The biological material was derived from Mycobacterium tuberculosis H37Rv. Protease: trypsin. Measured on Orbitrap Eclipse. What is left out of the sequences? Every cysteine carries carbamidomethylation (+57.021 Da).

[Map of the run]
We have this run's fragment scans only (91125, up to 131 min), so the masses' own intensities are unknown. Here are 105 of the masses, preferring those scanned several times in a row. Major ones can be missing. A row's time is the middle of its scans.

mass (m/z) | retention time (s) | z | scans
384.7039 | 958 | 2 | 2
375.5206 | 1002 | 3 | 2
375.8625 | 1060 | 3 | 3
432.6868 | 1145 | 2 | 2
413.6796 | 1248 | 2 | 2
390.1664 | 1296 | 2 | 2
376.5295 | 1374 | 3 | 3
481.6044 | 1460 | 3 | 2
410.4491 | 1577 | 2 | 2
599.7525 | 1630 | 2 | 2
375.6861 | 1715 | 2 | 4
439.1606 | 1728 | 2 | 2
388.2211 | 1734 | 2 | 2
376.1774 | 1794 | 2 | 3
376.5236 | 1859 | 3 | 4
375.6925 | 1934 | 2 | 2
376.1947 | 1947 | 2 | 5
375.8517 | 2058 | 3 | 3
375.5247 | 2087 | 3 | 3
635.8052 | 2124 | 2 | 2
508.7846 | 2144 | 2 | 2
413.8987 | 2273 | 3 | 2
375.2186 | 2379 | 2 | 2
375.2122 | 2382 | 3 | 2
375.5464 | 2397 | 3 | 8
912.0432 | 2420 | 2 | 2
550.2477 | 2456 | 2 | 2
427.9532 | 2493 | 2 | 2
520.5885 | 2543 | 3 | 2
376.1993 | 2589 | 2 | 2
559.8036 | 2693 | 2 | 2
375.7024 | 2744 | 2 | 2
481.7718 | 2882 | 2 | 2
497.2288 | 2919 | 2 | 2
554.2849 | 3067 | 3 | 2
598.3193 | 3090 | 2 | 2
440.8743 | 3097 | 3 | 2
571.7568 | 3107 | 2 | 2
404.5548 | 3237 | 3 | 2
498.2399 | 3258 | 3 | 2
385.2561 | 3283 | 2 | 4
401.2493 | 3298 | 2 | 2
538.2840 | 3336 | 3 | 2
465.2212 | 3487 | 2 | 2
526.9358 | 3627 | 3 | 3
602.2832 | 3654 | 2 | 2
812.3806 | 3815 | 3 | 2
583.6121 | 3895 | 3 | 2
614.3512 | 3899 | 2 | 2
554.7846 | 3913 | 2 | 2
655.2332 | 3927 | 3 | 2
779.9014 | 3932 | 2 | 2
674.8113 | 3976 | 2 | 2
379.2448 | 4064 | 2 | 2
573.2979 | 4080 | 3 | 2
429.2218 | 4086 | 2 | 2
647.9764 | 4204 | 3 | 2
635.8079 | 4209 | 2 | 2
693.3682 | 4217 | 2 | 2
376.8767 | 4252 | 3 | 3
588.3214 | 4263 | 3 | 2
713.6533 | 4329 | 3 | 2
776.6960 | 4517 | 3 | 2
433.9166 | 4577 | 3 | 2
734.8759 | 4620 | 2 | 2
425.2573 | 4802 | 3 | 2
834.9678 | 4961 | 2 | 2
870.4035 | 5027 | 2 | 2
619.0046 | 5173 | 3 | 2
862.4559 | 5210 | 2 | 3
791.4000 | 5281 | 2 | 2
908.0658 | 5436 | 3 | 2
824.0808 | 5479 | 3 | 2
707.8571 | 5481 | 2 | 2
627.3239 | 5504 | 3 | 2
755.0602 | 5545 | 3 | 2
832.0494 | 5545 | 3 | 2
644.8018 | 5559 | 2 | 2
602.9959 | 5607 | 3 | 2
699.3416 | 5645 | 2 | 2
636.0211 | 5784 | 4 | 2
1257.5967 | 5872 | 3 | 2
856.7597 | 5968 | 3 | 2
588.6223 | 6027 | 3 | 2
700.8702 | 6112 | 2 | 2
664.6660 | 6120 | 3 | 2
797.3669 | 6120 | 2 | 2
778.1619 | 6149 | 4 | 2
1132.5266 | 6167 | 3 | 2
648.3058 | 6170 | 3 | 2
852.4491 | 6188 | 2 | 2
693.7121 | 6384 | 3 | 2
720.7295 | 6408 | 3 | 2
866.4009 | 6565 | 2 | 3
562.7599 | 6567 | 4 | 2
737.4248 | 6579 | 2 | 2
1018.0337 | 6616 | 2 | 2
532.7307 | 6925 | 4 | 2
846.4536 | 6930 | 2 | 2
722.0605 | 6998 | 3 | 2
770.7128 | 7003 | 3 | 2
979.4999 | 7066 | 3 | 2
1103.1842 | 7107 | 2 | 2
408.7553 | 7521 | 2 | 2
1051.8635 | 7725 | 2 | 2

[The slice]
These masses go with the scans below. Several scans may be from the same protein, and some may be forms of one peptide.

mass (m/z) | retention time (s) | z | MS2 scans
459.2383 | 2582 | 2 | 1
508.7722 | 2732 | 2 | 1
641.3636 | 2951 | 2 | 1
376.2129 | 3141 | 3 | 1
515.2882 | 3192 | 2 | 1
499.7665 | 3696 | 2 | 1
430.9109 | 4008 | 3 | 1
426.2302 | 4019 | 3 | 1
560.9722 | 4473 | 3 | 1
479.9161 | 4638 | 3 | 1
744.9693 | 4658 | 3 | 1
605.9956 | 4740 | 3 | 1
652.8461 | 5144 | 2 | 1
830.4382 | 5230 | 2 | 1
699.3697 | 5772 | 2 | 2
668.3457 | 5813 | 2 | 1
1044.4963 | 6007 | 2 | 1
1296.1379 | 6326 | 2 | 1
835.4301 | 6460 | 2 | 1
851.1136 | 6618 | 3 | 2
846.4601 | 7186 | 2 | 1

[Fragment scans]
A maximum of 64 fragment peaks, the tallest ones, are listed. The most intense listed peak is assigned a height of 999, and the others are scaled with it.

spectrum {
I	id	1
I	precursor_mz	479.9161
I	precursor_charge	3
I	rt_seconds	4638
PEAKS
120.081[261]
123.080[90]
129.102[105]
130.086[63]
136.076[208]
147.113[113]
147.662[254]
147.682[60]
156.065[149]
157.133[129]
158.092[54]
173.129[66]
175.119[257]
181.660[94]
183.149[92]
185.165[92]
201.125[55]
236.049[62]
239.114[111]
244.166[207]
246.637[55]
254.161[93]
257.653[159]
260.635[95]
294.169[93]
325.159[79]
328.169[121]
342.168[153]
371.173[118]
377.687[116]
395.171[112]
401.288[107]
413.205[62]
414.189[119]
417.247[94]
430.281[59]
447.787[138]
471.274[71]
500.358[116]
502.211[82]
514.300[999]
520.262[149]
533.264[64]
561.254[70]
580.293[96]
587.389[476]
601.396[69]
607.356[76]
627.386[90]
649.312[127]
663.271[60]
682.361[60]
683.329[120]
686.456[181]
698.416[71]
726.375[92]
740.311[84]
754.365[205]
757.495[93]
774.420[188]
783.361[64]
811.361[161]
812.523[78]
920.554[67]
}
Likeliest peptide: THPMLCALPIER
ID confidence: 99%
Ion assignments: 158.09: y1-NH3; 175.12: y1; 239.11: b2; 257.65: y4²⁺; 417.25: y3; 514.30: y4; 580.29: b5; 627.39: y5; 698.42: y6; 783.36: a7; 811.36: b7
Probably co-isolated: RHPEYAVSVLLR [z=3] - 294.17: b2; 401.29: y3; 500.36: y4; 520.26: b4; 587.39: y5; 683.33: b5; 686.46: y6; 754.37: b6; 757.50: y7; 920.55: y8

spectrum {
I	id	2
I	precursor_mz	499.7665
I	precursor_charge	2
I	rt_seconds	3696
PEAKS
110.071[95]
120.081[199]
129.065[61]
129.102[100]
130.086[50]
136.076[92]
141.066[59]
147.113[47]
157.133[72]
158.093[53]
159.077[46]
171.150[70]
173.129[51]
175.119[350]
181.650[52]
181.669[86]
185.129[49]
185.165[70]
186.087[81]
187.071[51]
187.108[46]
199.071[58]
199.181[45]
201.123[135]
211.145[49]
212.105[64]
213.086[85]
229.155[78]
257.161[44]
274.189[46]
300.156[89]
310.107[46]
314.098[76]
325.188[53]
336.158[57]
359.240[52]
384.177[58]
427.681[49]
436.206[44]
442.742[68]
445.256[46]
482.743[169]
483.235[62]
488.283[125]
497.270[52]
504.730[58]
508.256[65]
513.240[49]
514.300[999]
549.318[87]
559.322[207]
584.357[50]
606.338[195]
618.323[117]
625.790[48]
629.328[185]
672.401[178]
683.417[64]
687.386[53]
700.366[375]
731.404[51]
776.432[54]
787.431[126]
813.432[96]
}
Likeliest peptide: NPDIAELAR
ID confidence: 99%
Ion assignments: 158.09: y1-NH3; 175.12: y1; 212.11: b2; 310.11: b3-NH3; 359.24: y3; 442.74: y8²⁺; 488.28: y4; 559.32: y5; 672.40: y6; 787.43: y7

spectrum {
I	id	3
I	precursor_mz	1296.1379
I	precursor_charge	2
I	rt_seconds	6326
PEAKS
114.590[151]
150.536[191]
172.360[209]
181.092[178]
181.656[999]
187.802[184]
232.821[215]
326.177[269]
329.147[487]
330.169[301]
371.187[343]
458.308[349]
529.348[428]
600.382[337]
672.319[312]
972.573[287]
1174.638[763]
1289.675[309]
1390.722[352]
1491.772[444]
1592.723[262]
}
Likeliest peptide: AIDAAETLDAETTDSDATSLAAAVLR
ID confidence: 90%
Ion assignments: 371.19: b4; 458.31: y4; 529.35: y5; 600.38: y6; 672.32: b7; 972.57: y10; 1174.64: y12; 1289.68: y13; 1390.72: y14; 1491.77: y15

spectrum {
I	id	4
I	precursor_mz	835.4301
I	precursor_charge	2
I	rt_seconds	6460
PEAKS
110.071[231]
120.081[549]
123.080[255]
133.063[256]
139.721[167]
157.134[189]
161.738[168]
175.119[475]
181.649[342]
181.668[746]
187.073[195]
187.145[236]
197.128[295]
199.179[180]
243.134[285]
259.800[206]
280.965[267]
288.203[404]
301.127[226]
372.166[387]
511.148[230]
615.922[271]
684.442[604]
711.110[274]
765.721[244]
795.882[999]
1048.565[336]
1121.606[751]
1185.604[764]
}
Likeliest peptide: WNALPEWPQM[+15.9949]LLR
ID confidence: 75%
Ion assignments: 175.12: y1; 288.20: y2; 301.13: b2; 372.17: b3; 1121.61: y9-CH4SO; 1185.60: y9

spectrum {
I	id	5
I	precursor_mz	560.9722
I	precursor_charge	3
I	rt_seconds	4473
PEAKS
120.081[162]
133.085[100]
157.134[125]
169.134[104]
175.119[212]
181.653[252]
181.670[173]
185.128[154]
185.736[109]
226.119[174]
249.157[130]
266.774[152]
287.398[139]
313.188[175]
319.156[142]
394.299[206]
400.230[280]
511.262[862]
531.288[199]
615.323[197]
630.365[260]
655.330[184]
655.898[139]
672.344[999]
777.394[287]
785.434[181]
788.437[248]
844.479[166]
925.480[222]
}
Likeliest peptide: LAQALGINDLGNTPQR
ID confidence: 90%
Ion assignments: 157.13: a2; 175.12: y1; 185.13: b2; 313.19: b3; 400.23: y3; 615.32: y5; 672.34: y6; 785.43: y7

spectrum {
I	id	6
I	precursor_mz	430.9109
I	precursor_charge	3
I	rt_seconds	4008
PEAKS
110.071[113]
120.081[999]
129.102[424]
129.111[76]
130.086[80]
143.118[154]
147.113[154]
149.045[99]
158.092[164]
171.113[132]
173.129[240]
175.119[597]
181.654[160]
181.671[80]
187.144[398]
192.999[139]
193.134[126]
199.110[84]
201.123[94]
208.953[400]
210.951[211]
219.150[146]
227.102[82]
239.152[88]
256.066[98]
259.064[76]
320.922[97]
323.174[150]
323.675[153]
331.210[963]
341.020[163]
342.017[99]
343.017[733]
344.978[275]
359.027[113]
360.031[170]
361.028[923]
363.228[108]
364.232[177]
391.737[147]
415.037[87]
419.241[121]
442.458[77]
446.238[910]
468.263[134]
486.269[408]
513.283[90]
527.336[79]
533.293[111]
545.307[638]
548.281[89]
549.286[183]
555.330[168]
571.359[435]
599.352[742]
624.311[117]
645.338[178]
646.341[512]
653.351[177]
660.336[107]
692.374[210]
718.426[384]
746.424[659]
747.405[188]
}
Likeliest peptide: VRETLFVDGVR
ID confidence: 99%
Ion assignments: 120.08: b2-NH3²⁺; 158.09: y1-NH3; 175.12: y1; 239.15: b2-NH3; 331.21: y3; 446.24: y4; 468.26: b4-H2O; 486.27: b4; 545.31: y5; 571.36: a5; 599.35: b5; 692.37: y6; 718.43: a6; 746.42: b6

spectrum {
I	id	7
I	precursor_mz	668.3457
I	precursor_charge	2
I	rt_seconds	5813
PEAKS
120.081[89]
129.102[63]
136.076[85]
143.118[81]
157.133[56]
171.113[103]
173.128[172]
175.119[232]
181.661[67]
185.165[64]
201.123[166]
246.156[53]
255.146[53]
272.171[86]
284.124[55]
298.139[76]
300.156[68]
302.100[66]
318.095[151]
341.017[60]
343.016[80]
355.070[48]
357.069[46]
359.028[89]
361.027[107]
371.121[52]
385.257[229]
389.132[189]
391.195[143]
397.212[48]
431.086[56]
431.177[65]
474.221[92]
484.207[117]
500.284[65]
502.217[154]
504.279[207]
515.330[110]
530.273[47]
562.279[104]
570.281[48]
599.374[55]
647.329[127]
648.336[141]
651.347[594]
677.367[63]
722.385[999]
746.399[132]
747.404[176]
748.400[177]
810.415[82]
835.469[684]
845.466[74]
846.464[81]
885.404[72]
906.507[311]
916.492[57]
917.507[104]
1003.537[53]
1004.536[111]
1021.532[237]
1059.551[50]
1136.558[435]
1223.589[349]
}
Likeliest peptide: unknown
Part of the spectrum fits: LSDDALAFLSER [z=2] - 175.12: y1; 201.12: b2; 391.20: y3; 431.18: b4; 502.22: b5; 504.28: y4; 651.35: y5; 722.39: y6; 835.47: y7; 906.51: y8; 1021.53: y9; 1136.56: y10; 1223.59: y11

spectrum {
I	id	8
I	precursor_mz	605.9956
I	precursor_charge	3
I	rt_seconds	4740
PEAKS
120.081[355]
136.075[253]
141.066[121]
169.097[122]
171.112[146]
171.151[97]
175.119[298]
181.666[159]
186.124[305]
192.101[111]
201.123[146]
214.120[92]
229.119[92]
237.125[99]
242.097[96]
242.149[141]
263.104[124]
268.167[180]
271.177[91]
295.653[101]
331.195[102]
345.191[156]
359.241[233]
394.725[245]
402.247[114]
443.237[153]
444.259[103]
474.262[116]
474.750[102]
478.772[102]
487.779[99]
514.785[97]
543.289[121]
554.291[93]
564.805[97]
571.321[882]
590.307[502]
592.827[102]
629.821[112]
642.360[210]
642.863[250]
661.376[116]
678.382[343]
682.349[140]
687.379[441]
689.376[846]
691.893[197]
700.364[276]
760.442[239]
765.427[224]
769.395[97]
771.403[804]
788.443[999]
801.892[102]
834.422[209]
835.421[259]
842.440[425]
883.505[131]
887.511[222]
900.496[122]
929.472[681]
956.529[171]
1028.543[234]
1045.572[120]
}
Likeliest peptide: RGTQFVVVSAAEPDALR
ID confidence: 99%
Ion assignments: 120.08: imm(F); 175.12: y1; 271.18: y2-NH3; 295.65: b5²⁺; 345.19: b6²⁺; 359.24: y3; 394.73: b7²⁺; 443.24: b4; 444.26: b8²⁺; 478.77: b9-H2O²⁺; 487.78: b9²⁺; 514.79: b10-NH3²⁺; 554.29: y5-NH3; 571.32: y5; 590.31: b5; 661.38: a6; 682.35: y6-H2O; 687.38: y13²⁺; 689.38: b6; 700.36: y6; 771.40: y7; 788.44: b7; 842.44: y8; 887.51: b8; 929.47: y9; 956.53: b9-H2O; 1028.54: y10; 1045.57: b10

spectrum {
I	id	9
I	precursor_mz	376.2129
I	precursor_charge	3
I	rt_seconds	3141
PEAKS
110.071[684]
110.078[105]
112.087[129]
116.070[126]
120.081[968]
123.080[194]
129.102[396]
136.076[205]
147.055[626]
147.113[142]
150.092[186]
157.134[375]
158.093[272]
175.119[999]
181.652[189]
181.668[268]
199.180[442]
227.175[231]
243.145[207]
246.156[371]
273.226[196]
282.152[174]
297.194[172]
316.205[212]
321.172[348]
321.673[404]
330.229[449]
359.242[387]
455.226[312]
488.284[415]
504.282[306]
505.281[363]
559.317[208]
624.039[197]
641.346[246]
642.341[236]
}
Against scan 2, the neutral mass is about 128.10 Da heavier. The peaks in common include that scan's y1, y3, y4 and y5.
Likeliest peptide: KNPDIAELAR
ID confidence: 99%
Ion assignments: 112.09: imm(R-NH3); 158.09: y1-NH3; 175.12: y1; 243.15: b2; 246.16: y2; 359.24: y3; 455.23: b4; 488.28: y4; 559.32: y5

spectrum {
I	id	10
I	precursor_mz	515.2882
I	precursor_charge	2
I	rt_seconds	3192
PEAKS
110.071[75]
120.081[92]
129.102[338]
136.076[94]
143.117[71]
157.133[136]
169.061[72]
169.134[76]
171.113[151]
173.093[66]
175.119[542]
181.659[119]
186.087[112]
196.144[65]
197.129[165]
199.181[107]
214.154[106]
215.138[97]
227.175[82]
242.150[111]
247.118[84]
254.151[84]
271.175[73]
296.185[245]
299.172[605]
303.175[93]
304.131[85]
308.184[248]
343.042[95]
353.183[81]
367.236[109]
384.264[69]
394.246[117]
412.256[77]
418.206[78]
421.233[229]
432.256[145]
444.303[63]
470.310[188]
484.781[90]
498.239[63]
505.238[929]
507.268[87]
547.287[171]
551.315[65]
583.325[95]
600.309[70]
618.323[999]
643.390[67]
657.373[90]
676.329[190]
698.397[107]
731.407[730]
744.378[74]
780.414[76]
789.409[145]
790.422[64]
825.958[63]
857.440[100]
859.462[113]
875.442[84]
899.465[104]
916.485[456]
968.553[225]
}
Likeliest peptide: LGQLLSQDR
ID confidence: 99%
Ion assignments: 143.12: a2; 171.11: b2; 175.12: y1; 186.09: internal GQ; 199.18: internal LL-CO; 214.15: internal QL-CO; 227.18: internal LL; 242.15: internal QL; 271.18: a3; 299.17: b3; 384.26: a4; 394.25: b4-H2O; 412.26: b4; 418.21: y3; 421.23: y7-H2O²⁺; 505.24: y4; 600.31: y5-H2O; 618.32: y5; 731.41: y6; 859.46: y7; 899.47: y8-NH3; 916.49: y8

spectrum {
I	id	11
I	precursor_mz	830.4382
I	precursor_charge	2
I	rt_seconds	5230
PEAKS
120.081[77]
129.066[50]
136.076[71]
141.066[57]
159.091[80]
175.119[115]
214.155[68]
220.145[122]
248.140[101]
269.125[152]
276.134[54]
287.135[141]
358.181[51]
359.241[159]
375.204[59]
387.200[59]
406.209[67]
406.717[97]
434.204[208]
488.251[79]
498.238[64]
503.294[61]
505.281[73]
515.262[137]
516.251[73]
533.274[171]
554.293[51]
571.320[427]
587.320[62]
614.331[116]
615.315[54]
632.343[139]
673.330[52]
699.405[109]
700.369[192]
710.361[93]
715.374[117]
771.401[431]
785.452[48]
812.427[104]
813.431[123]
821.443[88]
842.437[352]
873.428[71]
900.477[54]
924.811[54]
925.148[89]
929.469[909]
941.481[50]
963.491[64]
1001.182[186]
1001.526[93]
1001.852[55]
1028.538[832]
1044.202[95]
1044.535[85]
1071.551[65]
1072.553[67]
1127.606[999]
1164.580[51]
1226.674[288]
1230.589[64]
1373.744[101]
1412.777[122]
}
Against scan 8, this peptide measures about 156.10 Da lighter. Recurring here: scan 8's y1, y3, y5, y6, y7, y8, y9 and y10. Moved by the same mass: that scan's b4 to 287.14 (b3 here), b5 to 434.20 (b4 here), b6 to 533.27 (b5 here), b7 to 632.34 (b6 here).
Likeliest peptide: GTQFVVVSAAEPDALR
ID confidence: 99%
Ion assignments: 120.08: imm(F); 141.07: b2-H2O; 175.12: y1; 248.14: internal QF-CO; 269.13: b3-H2O; 276.13: internal QF; 287.14: b3; 359.24: y3; 375.20: internal QFV; 406.21: a4; 434.20: b4; 505.28: a5; 515.26: b5-H2O; 516.25: b5-NH3; 533.27: b5; 554.29: y5-NH3; 571.32: y5; 614.33: b6-H2O; 615.32: b6-NH3; 632.34: b6; 700.37: y6; 771.40: y7; 842.44: y8; 929.47: y9; 1028.54: y10; 1071.55: b11-H2O; 1072.55: b11-H2O 13C; 1127.61: y11; 1226.67: y12; 1373.74: y13

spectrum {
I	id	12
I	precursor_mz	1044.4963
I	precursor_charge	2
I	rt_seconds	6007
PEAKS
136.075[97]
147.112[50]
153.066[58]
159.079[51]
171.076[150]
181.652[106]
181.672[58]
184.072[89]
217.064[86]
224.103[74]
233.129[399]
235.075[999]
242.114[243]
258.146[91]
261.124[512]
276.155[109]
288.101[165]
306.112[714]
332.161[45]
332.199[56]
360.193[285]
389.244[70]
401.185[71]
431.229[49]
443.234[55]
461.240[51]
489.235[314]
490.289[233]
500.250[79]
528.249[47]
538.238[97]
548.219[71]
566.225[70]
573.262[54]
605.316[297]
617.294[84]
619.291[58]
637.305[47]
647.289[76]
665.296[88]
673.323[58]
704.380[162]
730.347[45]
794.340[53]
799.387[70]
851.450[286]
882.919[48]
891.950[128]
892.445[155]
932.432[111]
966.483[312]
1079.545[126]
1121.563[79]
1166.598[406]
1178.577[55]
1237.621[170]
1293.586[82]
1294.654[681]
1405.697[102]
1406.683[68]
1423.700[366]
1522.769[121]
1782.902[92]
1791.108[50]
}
Likeliest peptide: M[+15.9949]SAPYVEGASIDFVDTIEK
ID confidence: 99%
Ion assignments: 136.08: imm(Y); 147.11: y1; 171.08: b2-CH4SO; 217.06: b2-H2O; 233.13: internal PY-CO; 235.08: b2; 242.11: b3-CH4SO; 258.15: y2-H2O; 261.12: internal PY; 276.16: y2; 288.10: b3-H2O; 306.11: b3; 332.16: internal APY; 360.19: internal PYV; 389.24: y3; 431.23: internal APYV; 489.24: internal PYVE; 490.29: y4; 538.24: a5; 548.22: b5-H2O; 566.23: b5; 605.32: y5; 617.29: internal PYVEGA; 637.31: a6; 647.29: b6-H2O; 665.30: b6; 704.38: y6; 730.35: b7-CH4SO; 794.34: b7; 851.45: y7; 891.95: y16²⁺; 892.45: y16²⁺ 13C; 966.48: y8; 1166.60: y10; 1237.62: y11; 1294.65: y12; 1405.70: y13-H2O; 1406.68: y13-NH3; 1423.70: y13; 1522.77: y14; 1782.90: y16

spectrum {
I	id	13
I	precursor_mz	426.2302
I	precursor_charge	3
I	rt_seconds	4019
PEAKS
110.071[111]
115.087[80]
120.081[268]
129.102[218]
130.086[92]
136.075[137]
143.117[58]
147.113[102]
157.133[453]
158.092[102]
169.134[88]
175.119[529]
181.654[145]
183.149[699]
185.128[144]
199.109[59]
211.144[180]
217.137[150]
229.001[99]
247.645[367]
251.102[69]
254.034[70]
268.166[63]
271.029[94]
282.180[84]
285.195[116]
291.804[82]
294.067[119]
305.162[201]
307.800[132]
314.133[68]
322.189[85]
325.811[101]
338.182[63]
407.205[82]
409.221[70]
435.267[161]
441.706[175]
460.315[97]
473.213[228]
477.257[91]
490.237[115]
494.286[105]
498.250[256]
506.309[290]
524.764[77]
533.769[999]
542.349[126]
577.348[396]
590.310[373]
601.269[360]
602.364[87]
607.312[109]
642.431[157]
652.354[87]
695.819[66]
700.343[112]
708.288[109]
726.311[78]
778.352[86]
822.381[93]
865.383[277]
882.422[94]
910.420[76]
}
Likeliest peptide: SRNDQVAALFR
ID confidence: 99%
Ion assignments: 120.08: imm(F); 158.09: y1-NH3; 175.12: y1; 305.16: y2-NH3; 322.19: y2; 435.27: y3; 473.21: b4; 506.31: y4; 577.35: y5; 601.27: b5; 700.34: b6

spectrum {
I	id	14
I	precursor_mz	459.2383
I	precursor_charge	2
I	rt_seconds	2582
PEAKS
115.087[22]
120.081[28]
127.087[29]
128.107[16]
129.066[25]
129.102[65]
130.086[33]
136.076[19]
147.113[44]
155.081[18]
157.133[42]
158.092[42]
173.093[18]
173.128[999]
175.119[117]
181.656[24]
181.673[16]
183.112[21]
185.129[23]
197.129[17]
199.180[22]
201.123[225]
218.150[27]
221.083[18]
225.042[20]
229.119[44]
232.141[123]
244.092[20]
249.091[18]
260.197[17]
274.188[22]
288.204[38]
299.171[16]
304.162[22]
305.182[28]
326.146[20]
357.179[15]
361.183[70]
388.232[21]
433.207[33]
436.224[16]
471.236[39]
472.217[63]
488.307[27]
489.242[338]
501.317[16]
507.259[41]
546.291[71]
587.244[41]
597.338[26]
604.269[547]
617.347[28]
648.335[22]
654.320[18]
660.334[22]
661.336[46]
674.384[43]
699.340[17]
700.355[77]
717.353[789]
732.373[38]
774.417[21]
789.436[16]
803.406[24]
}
Likeliest peptide: SLLDQEGR
ID confidence: 99%
Ion assignments: 158.09: y1-NH3; 173.13: a2; 175.12: y1; 183.11: b2-H2O; 201.12: b2; 229.12: internal LD; 232.14: y2; 244.09: internal DQ; 357.18: internal LDQ; 361.18: y3; 471.24: y4-H2O; 472.22: y4-NH3; 489.24: y4; 587.24: y5-NH3; 604.27: y5; 699.34: y6-H2O; 717.35: y6

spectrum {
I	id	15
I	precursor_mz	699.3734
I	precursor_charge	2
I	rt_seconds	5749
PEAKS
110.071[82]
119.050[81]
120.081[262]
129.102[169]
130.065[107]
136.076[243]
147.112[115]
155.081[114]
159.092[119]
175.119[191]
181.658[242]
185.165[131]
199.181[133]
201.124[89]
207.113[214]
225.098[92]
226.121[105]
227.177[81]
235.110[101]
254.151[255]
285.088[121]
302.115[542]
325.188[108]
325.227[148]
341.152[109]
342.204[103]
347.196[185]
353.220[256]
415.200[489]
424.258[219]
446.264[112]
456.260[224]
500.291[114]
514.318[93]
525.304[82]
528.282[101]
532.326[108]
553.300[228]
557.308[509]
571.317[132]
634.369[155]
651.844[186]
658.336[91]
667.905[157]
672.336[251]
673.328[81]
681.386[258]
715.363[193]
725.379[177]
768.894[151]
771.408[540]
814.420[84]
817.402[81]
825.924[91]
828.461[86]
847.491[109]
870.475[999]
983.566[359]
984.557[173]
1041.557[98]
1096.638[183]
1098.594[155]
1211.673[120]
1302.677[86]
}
Likeliest peptide: WDLIVVDTPPSR
ID confidence: 99%
Ion assignments: 159.09: imm(W); 175.12: y1; 302.12: b2; 342.20: internal DLI; 415.20: b3; 456.26: y4; 500.29: a4; 528.28: b4; 557.31: y5; 672.34: y6; 771.41: y7; 870.48: y8; 983.57: y9; 1096.64: y10; 1211.67: y11

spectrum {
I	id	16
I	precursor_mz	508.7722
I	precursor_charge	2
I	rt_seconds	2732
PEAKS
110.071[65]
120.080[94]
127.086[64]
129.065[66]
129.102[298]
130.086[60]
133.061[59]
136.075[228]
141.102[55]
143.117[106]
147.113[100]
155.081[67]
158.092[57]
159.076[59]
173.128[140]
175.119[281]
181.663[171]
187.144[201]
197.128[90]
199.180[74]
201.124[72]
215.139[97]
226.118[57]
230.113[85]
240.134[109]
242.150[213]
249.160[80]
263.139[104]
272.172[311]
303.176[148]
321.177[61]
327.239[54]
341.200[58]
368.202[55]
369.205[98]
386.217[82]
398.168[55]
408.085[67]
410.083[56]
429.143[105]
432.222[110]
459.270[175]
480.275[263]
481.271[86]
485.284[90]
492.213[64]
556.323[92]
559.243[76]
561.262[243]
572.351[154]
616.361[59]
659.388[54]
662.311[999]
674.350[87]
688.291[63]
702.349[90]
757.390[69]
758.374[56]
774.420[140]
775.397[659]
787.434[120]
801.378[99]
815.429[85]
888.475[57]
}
Likeliest peptide: AGLLTEEQR
ID confidence: 99%
Ion assignments: 129.07: b2; 158.09: y1-NH3; 175.12: y1; 242.15: b3; 303.18: y2; 432.22: y3; 561.26: y4; 662.31: y5; 757.39: y6-H2O; 758.37: y6-NH3; 775.40: y6; 888.48: y7

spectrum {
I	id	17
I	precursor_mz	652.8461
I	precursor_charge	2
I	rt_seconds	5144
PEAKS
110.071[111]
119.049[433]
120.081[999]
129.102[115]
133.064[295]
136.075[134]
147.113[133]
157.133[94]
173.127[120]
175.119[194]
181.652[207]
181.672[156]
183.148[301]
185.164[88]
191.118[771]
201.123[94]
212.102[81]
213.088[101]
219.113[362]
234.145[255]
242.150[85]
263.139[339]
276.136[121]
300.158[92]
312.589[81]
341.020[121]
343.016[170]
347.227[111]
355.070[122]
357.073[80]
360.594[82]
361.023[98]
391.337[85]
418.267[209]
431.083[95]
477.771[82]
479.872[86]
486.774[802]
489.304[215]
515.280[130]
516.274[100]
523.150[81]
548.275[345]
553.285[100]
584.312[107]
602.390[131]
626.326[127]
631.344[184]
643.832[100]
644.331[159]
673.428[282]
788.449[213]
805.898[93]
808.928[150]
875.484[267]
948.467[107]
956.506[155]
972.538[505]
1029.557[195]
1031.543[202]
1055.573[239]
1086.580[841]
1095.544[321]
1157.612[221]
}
Likeliest peptide: FAGGPSDALAALSK
ID confidence: 99%
Ion assignments: 120.08: imm(F); 129.10: y1-H2O; 147.11: y1; 173.13: internal LS-CO; 191.12: a2; 201.12: internal LS; 212.10: internal GGP; 219.11: b2; 234.15: y2; 276.14: b3; 300.16: internal DAL; 347.23: y3; 418.27: y4; 477.77: y10-H2O²⁺; 486.77: y10²⁺; 489.30: y5; 515.28: y11²⁺; 602.39: y6; 643.83: p-H2O²⁺; 644.33: p-NH3²⁺; 673.43: y7; 788.45: y8; 875.48: y9; 972.54: y10; 1029.56: y11; 1086.58: y12; 1157.61: y13

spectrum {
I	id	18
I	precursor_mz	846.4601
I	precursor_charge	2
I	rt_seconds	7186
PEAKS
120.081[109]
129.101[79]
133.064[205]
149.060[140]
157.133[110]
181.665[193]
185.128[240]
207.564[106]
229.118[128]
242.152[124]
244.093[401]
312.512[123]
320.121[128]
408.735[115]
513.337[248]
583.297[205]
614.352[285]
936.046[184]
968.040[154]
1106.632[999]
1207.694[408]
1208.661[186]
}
Likeliest peptide: DQLQTPLTLVGGFFR
ID confidence: 90%
Ion assignments: 120.08: imm(F); 242.15: internal QL; 244.09: b2; 583.30: y5; 1106.63: y10; 1207.69: y11

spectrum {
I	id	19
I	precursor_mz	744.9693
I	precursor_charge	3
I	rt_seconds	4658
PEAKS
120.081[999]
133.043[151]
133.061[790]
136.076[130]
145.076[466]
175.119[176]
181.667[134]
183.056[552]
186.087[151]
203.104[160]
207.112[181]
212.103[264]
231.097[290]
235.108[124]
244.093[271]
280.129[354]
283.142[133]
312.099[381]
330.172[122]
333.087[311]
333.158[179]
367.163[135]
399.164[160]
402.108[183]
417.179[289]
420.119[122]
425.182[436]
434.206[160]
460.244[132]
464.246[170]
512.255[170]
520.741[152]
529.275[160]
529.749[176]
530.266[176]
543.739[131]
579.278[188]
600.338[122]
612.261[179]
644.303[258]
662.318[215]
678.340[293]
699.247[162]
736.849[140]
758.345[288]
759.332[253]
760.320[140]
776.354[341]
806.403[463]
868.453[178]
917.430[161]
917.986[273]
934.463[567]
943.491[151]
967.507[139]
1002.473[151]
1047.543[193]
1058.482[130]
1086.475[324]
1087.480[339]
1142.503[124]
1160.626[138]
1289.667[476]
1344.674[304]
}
Likeliest peptide: QGFTIDNPNATGSCACGDSFN
ID confidence: 99%
Ion assignments: 120.08: imm(F); 133.04: imm(C(cam)); 133.06: y1; 186.09: b2; 280.13: y2; 283.14: internal PNA; 333.09: internal CGD; 333.16: b3; 367.16: y3; 417.18: b4-NH3; 420.12: internal CGDS; 434.21: b4; 529.28: b5-H2O; 530.27: b5-NH3; 644.30: b6-H2O; 662.32: b6; 699.25: y6; 758.35: b7-H2O; 759.33: b7-NH3; 776.35: b7; 1058.48: b10; 1142.50: b11-NH3

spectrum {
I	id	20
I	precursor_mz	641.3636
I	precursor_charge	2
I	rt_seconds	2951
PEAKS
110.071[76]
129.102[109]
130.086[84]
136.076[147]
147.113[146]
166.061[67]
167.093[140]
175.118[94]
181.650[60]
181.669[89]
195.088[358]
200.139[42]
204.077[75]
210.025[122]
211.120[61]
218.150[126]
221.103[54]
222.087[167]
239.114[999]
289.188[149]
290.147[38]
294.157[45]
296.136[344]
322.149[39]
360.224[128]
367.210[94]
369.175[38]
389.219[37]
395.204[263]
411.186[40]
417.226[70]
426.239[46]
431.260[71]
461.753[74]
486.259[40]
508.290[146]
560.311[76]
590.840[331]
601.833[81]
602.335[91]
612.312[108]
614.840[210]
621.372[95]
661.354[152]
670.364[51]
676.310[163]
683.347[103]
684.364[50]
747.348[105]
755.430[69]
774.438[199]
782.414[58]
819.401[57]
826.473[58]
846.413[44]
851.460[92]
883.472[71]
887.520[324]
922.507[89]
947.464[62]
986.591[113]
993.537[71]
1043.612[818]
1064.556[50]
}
Likeliest peptide: THGVILTEAAAAK
ID confidence: 99%
Ion assignments: 110.07: imm(H); 129.10: y1-H2O; 130.09: y1-NH3; 147.11: y1; 167.09: internal HG-CO; 195.09: internal HG; 200.14: y2-H2O; 211.12: a2; 218.15: y2; 221.10: b2-H2O; 239.11: b2; 289.19: y3; 294.16: internal HGV; 296.14: b3; 360.22: y4; 367.21: a4; 395.20: b4; 417.23: b8-H2O²⁺; 426.24: b8²⁺; 431.26: y5; 461.75: b9²⁺; 508.29: b5; 560.31: y6; 590.84: y12²⁺; 621.37: b6; 661.35: y7; 774.44: y8; 851.46: b8; 887.52: y9; 922.51: b9; 986.59: y10; 993.54: b10; 1043.61: y11

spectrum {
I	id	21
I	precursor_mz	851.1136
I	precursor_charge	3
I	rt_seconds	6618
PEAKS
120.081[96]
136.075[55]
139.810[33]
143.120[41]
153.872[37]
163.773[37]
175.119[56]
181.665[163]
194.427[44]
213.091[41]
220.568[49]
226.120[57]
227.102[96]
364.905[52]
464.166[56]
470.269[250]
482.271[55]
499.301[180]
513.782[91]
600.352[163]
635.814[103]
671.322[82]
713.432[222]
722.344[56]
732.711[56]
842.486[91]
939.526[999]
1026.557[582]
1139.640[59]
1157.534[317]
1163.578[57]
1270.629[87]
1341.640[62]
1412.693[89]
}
Likeliest peptide: GVGLQELTDDELAAISPELTPQVR
ID confidence: 90%
Ion assignments: 175.12: y1; 226.12: internal PQ; 227.10: internal PE; 470.27: y8²⁺; 482.27: y4-NH3; 499.30: y4; 513.78: y9²⁺; 600.35: y5; 713.43: y6; 842.49: y7; 939.53: y8; 1026.56: y9; 1139.64: y10; 1157.53: b11; 1270.63: b12; 1341.64: b13; 1412.69: b14

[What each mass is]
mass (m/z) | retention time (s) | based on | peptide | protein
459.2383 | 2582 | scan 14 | SLLDQEGR | Rv2204c
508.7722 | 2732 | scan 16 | AGLLTEEQR | argH
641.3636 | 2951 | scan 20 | THGVILTEAAAAK | Rv2204c
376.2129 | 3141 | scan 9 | KNPDIAELAR | argH
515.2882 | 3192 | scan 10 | LGQLLSQDR | bagB
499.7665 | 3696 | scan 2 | NPDIAELAR | argH
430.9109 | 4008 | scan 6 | VRETLFVDGVR | Conserved protein (O05861)
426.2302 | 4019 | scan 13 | SRNDQVAALFR | argH
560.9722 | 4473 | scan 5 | LAQALGINDLGNTPQR | bagB
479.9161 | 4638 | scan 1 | THPMLCALPIER | bagB
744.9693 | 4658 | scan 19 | QGFTIDNPNATGSCACGDSFN | Rv2204c
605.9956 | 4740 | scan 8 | RGTQFVVVSAAEPDALR | bagB
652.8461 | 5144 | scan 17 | FAGGPSDALAALSK | argH
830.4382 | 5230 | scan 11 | GTQFVVVSAAEPDALR | bagB
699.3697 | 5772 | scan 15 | WDLIVVDTPPSR | bagB
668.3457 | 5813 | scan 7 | not assigned | -
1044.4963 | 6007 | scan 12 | M[+15.9949]SAPYVEGASIDFVDTIEK | Rv2204c
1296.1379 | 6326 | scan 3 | AIDAAETLDAETTDSDATSLAAAVLR | bagB
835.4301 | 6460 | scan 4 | WNALPEWPQM[+15.9949]LLR (uncertain) | Conserved protein (O05861), if the peptide is right
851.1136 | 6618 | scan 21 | GVGLQELTDDELAAISPELTPQVR | argH
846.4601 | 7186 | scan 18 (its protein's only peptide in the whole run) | DQLQTPLTLVGGFFR | yrbE1A (rests on one peptide)

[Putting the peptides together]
- Scans 1, 3, 5, 8, 10, 11 and 15: 7 peptides of ATPase BagB (bagB, I6Y498). These scans cover residues 61-76, 139-159, 245-261 and 285-322 of its 386 residues.
- Scans 2, 9, 13, 16, 17 and 21: 6 peptides of Argininosuccinate lyase (argH, P9WPY7). These scans cover residues 13-26, 52-60, 113-123, 289-298 and 404-427 of its 470 residues.
- Scans 12, 14, 19 and 20: 4 peptides of Protein Rv2204c (Rv2204c, P9WMN5). These scans cover residues 11-23, 26-33 and 79-118 of its 118 residues.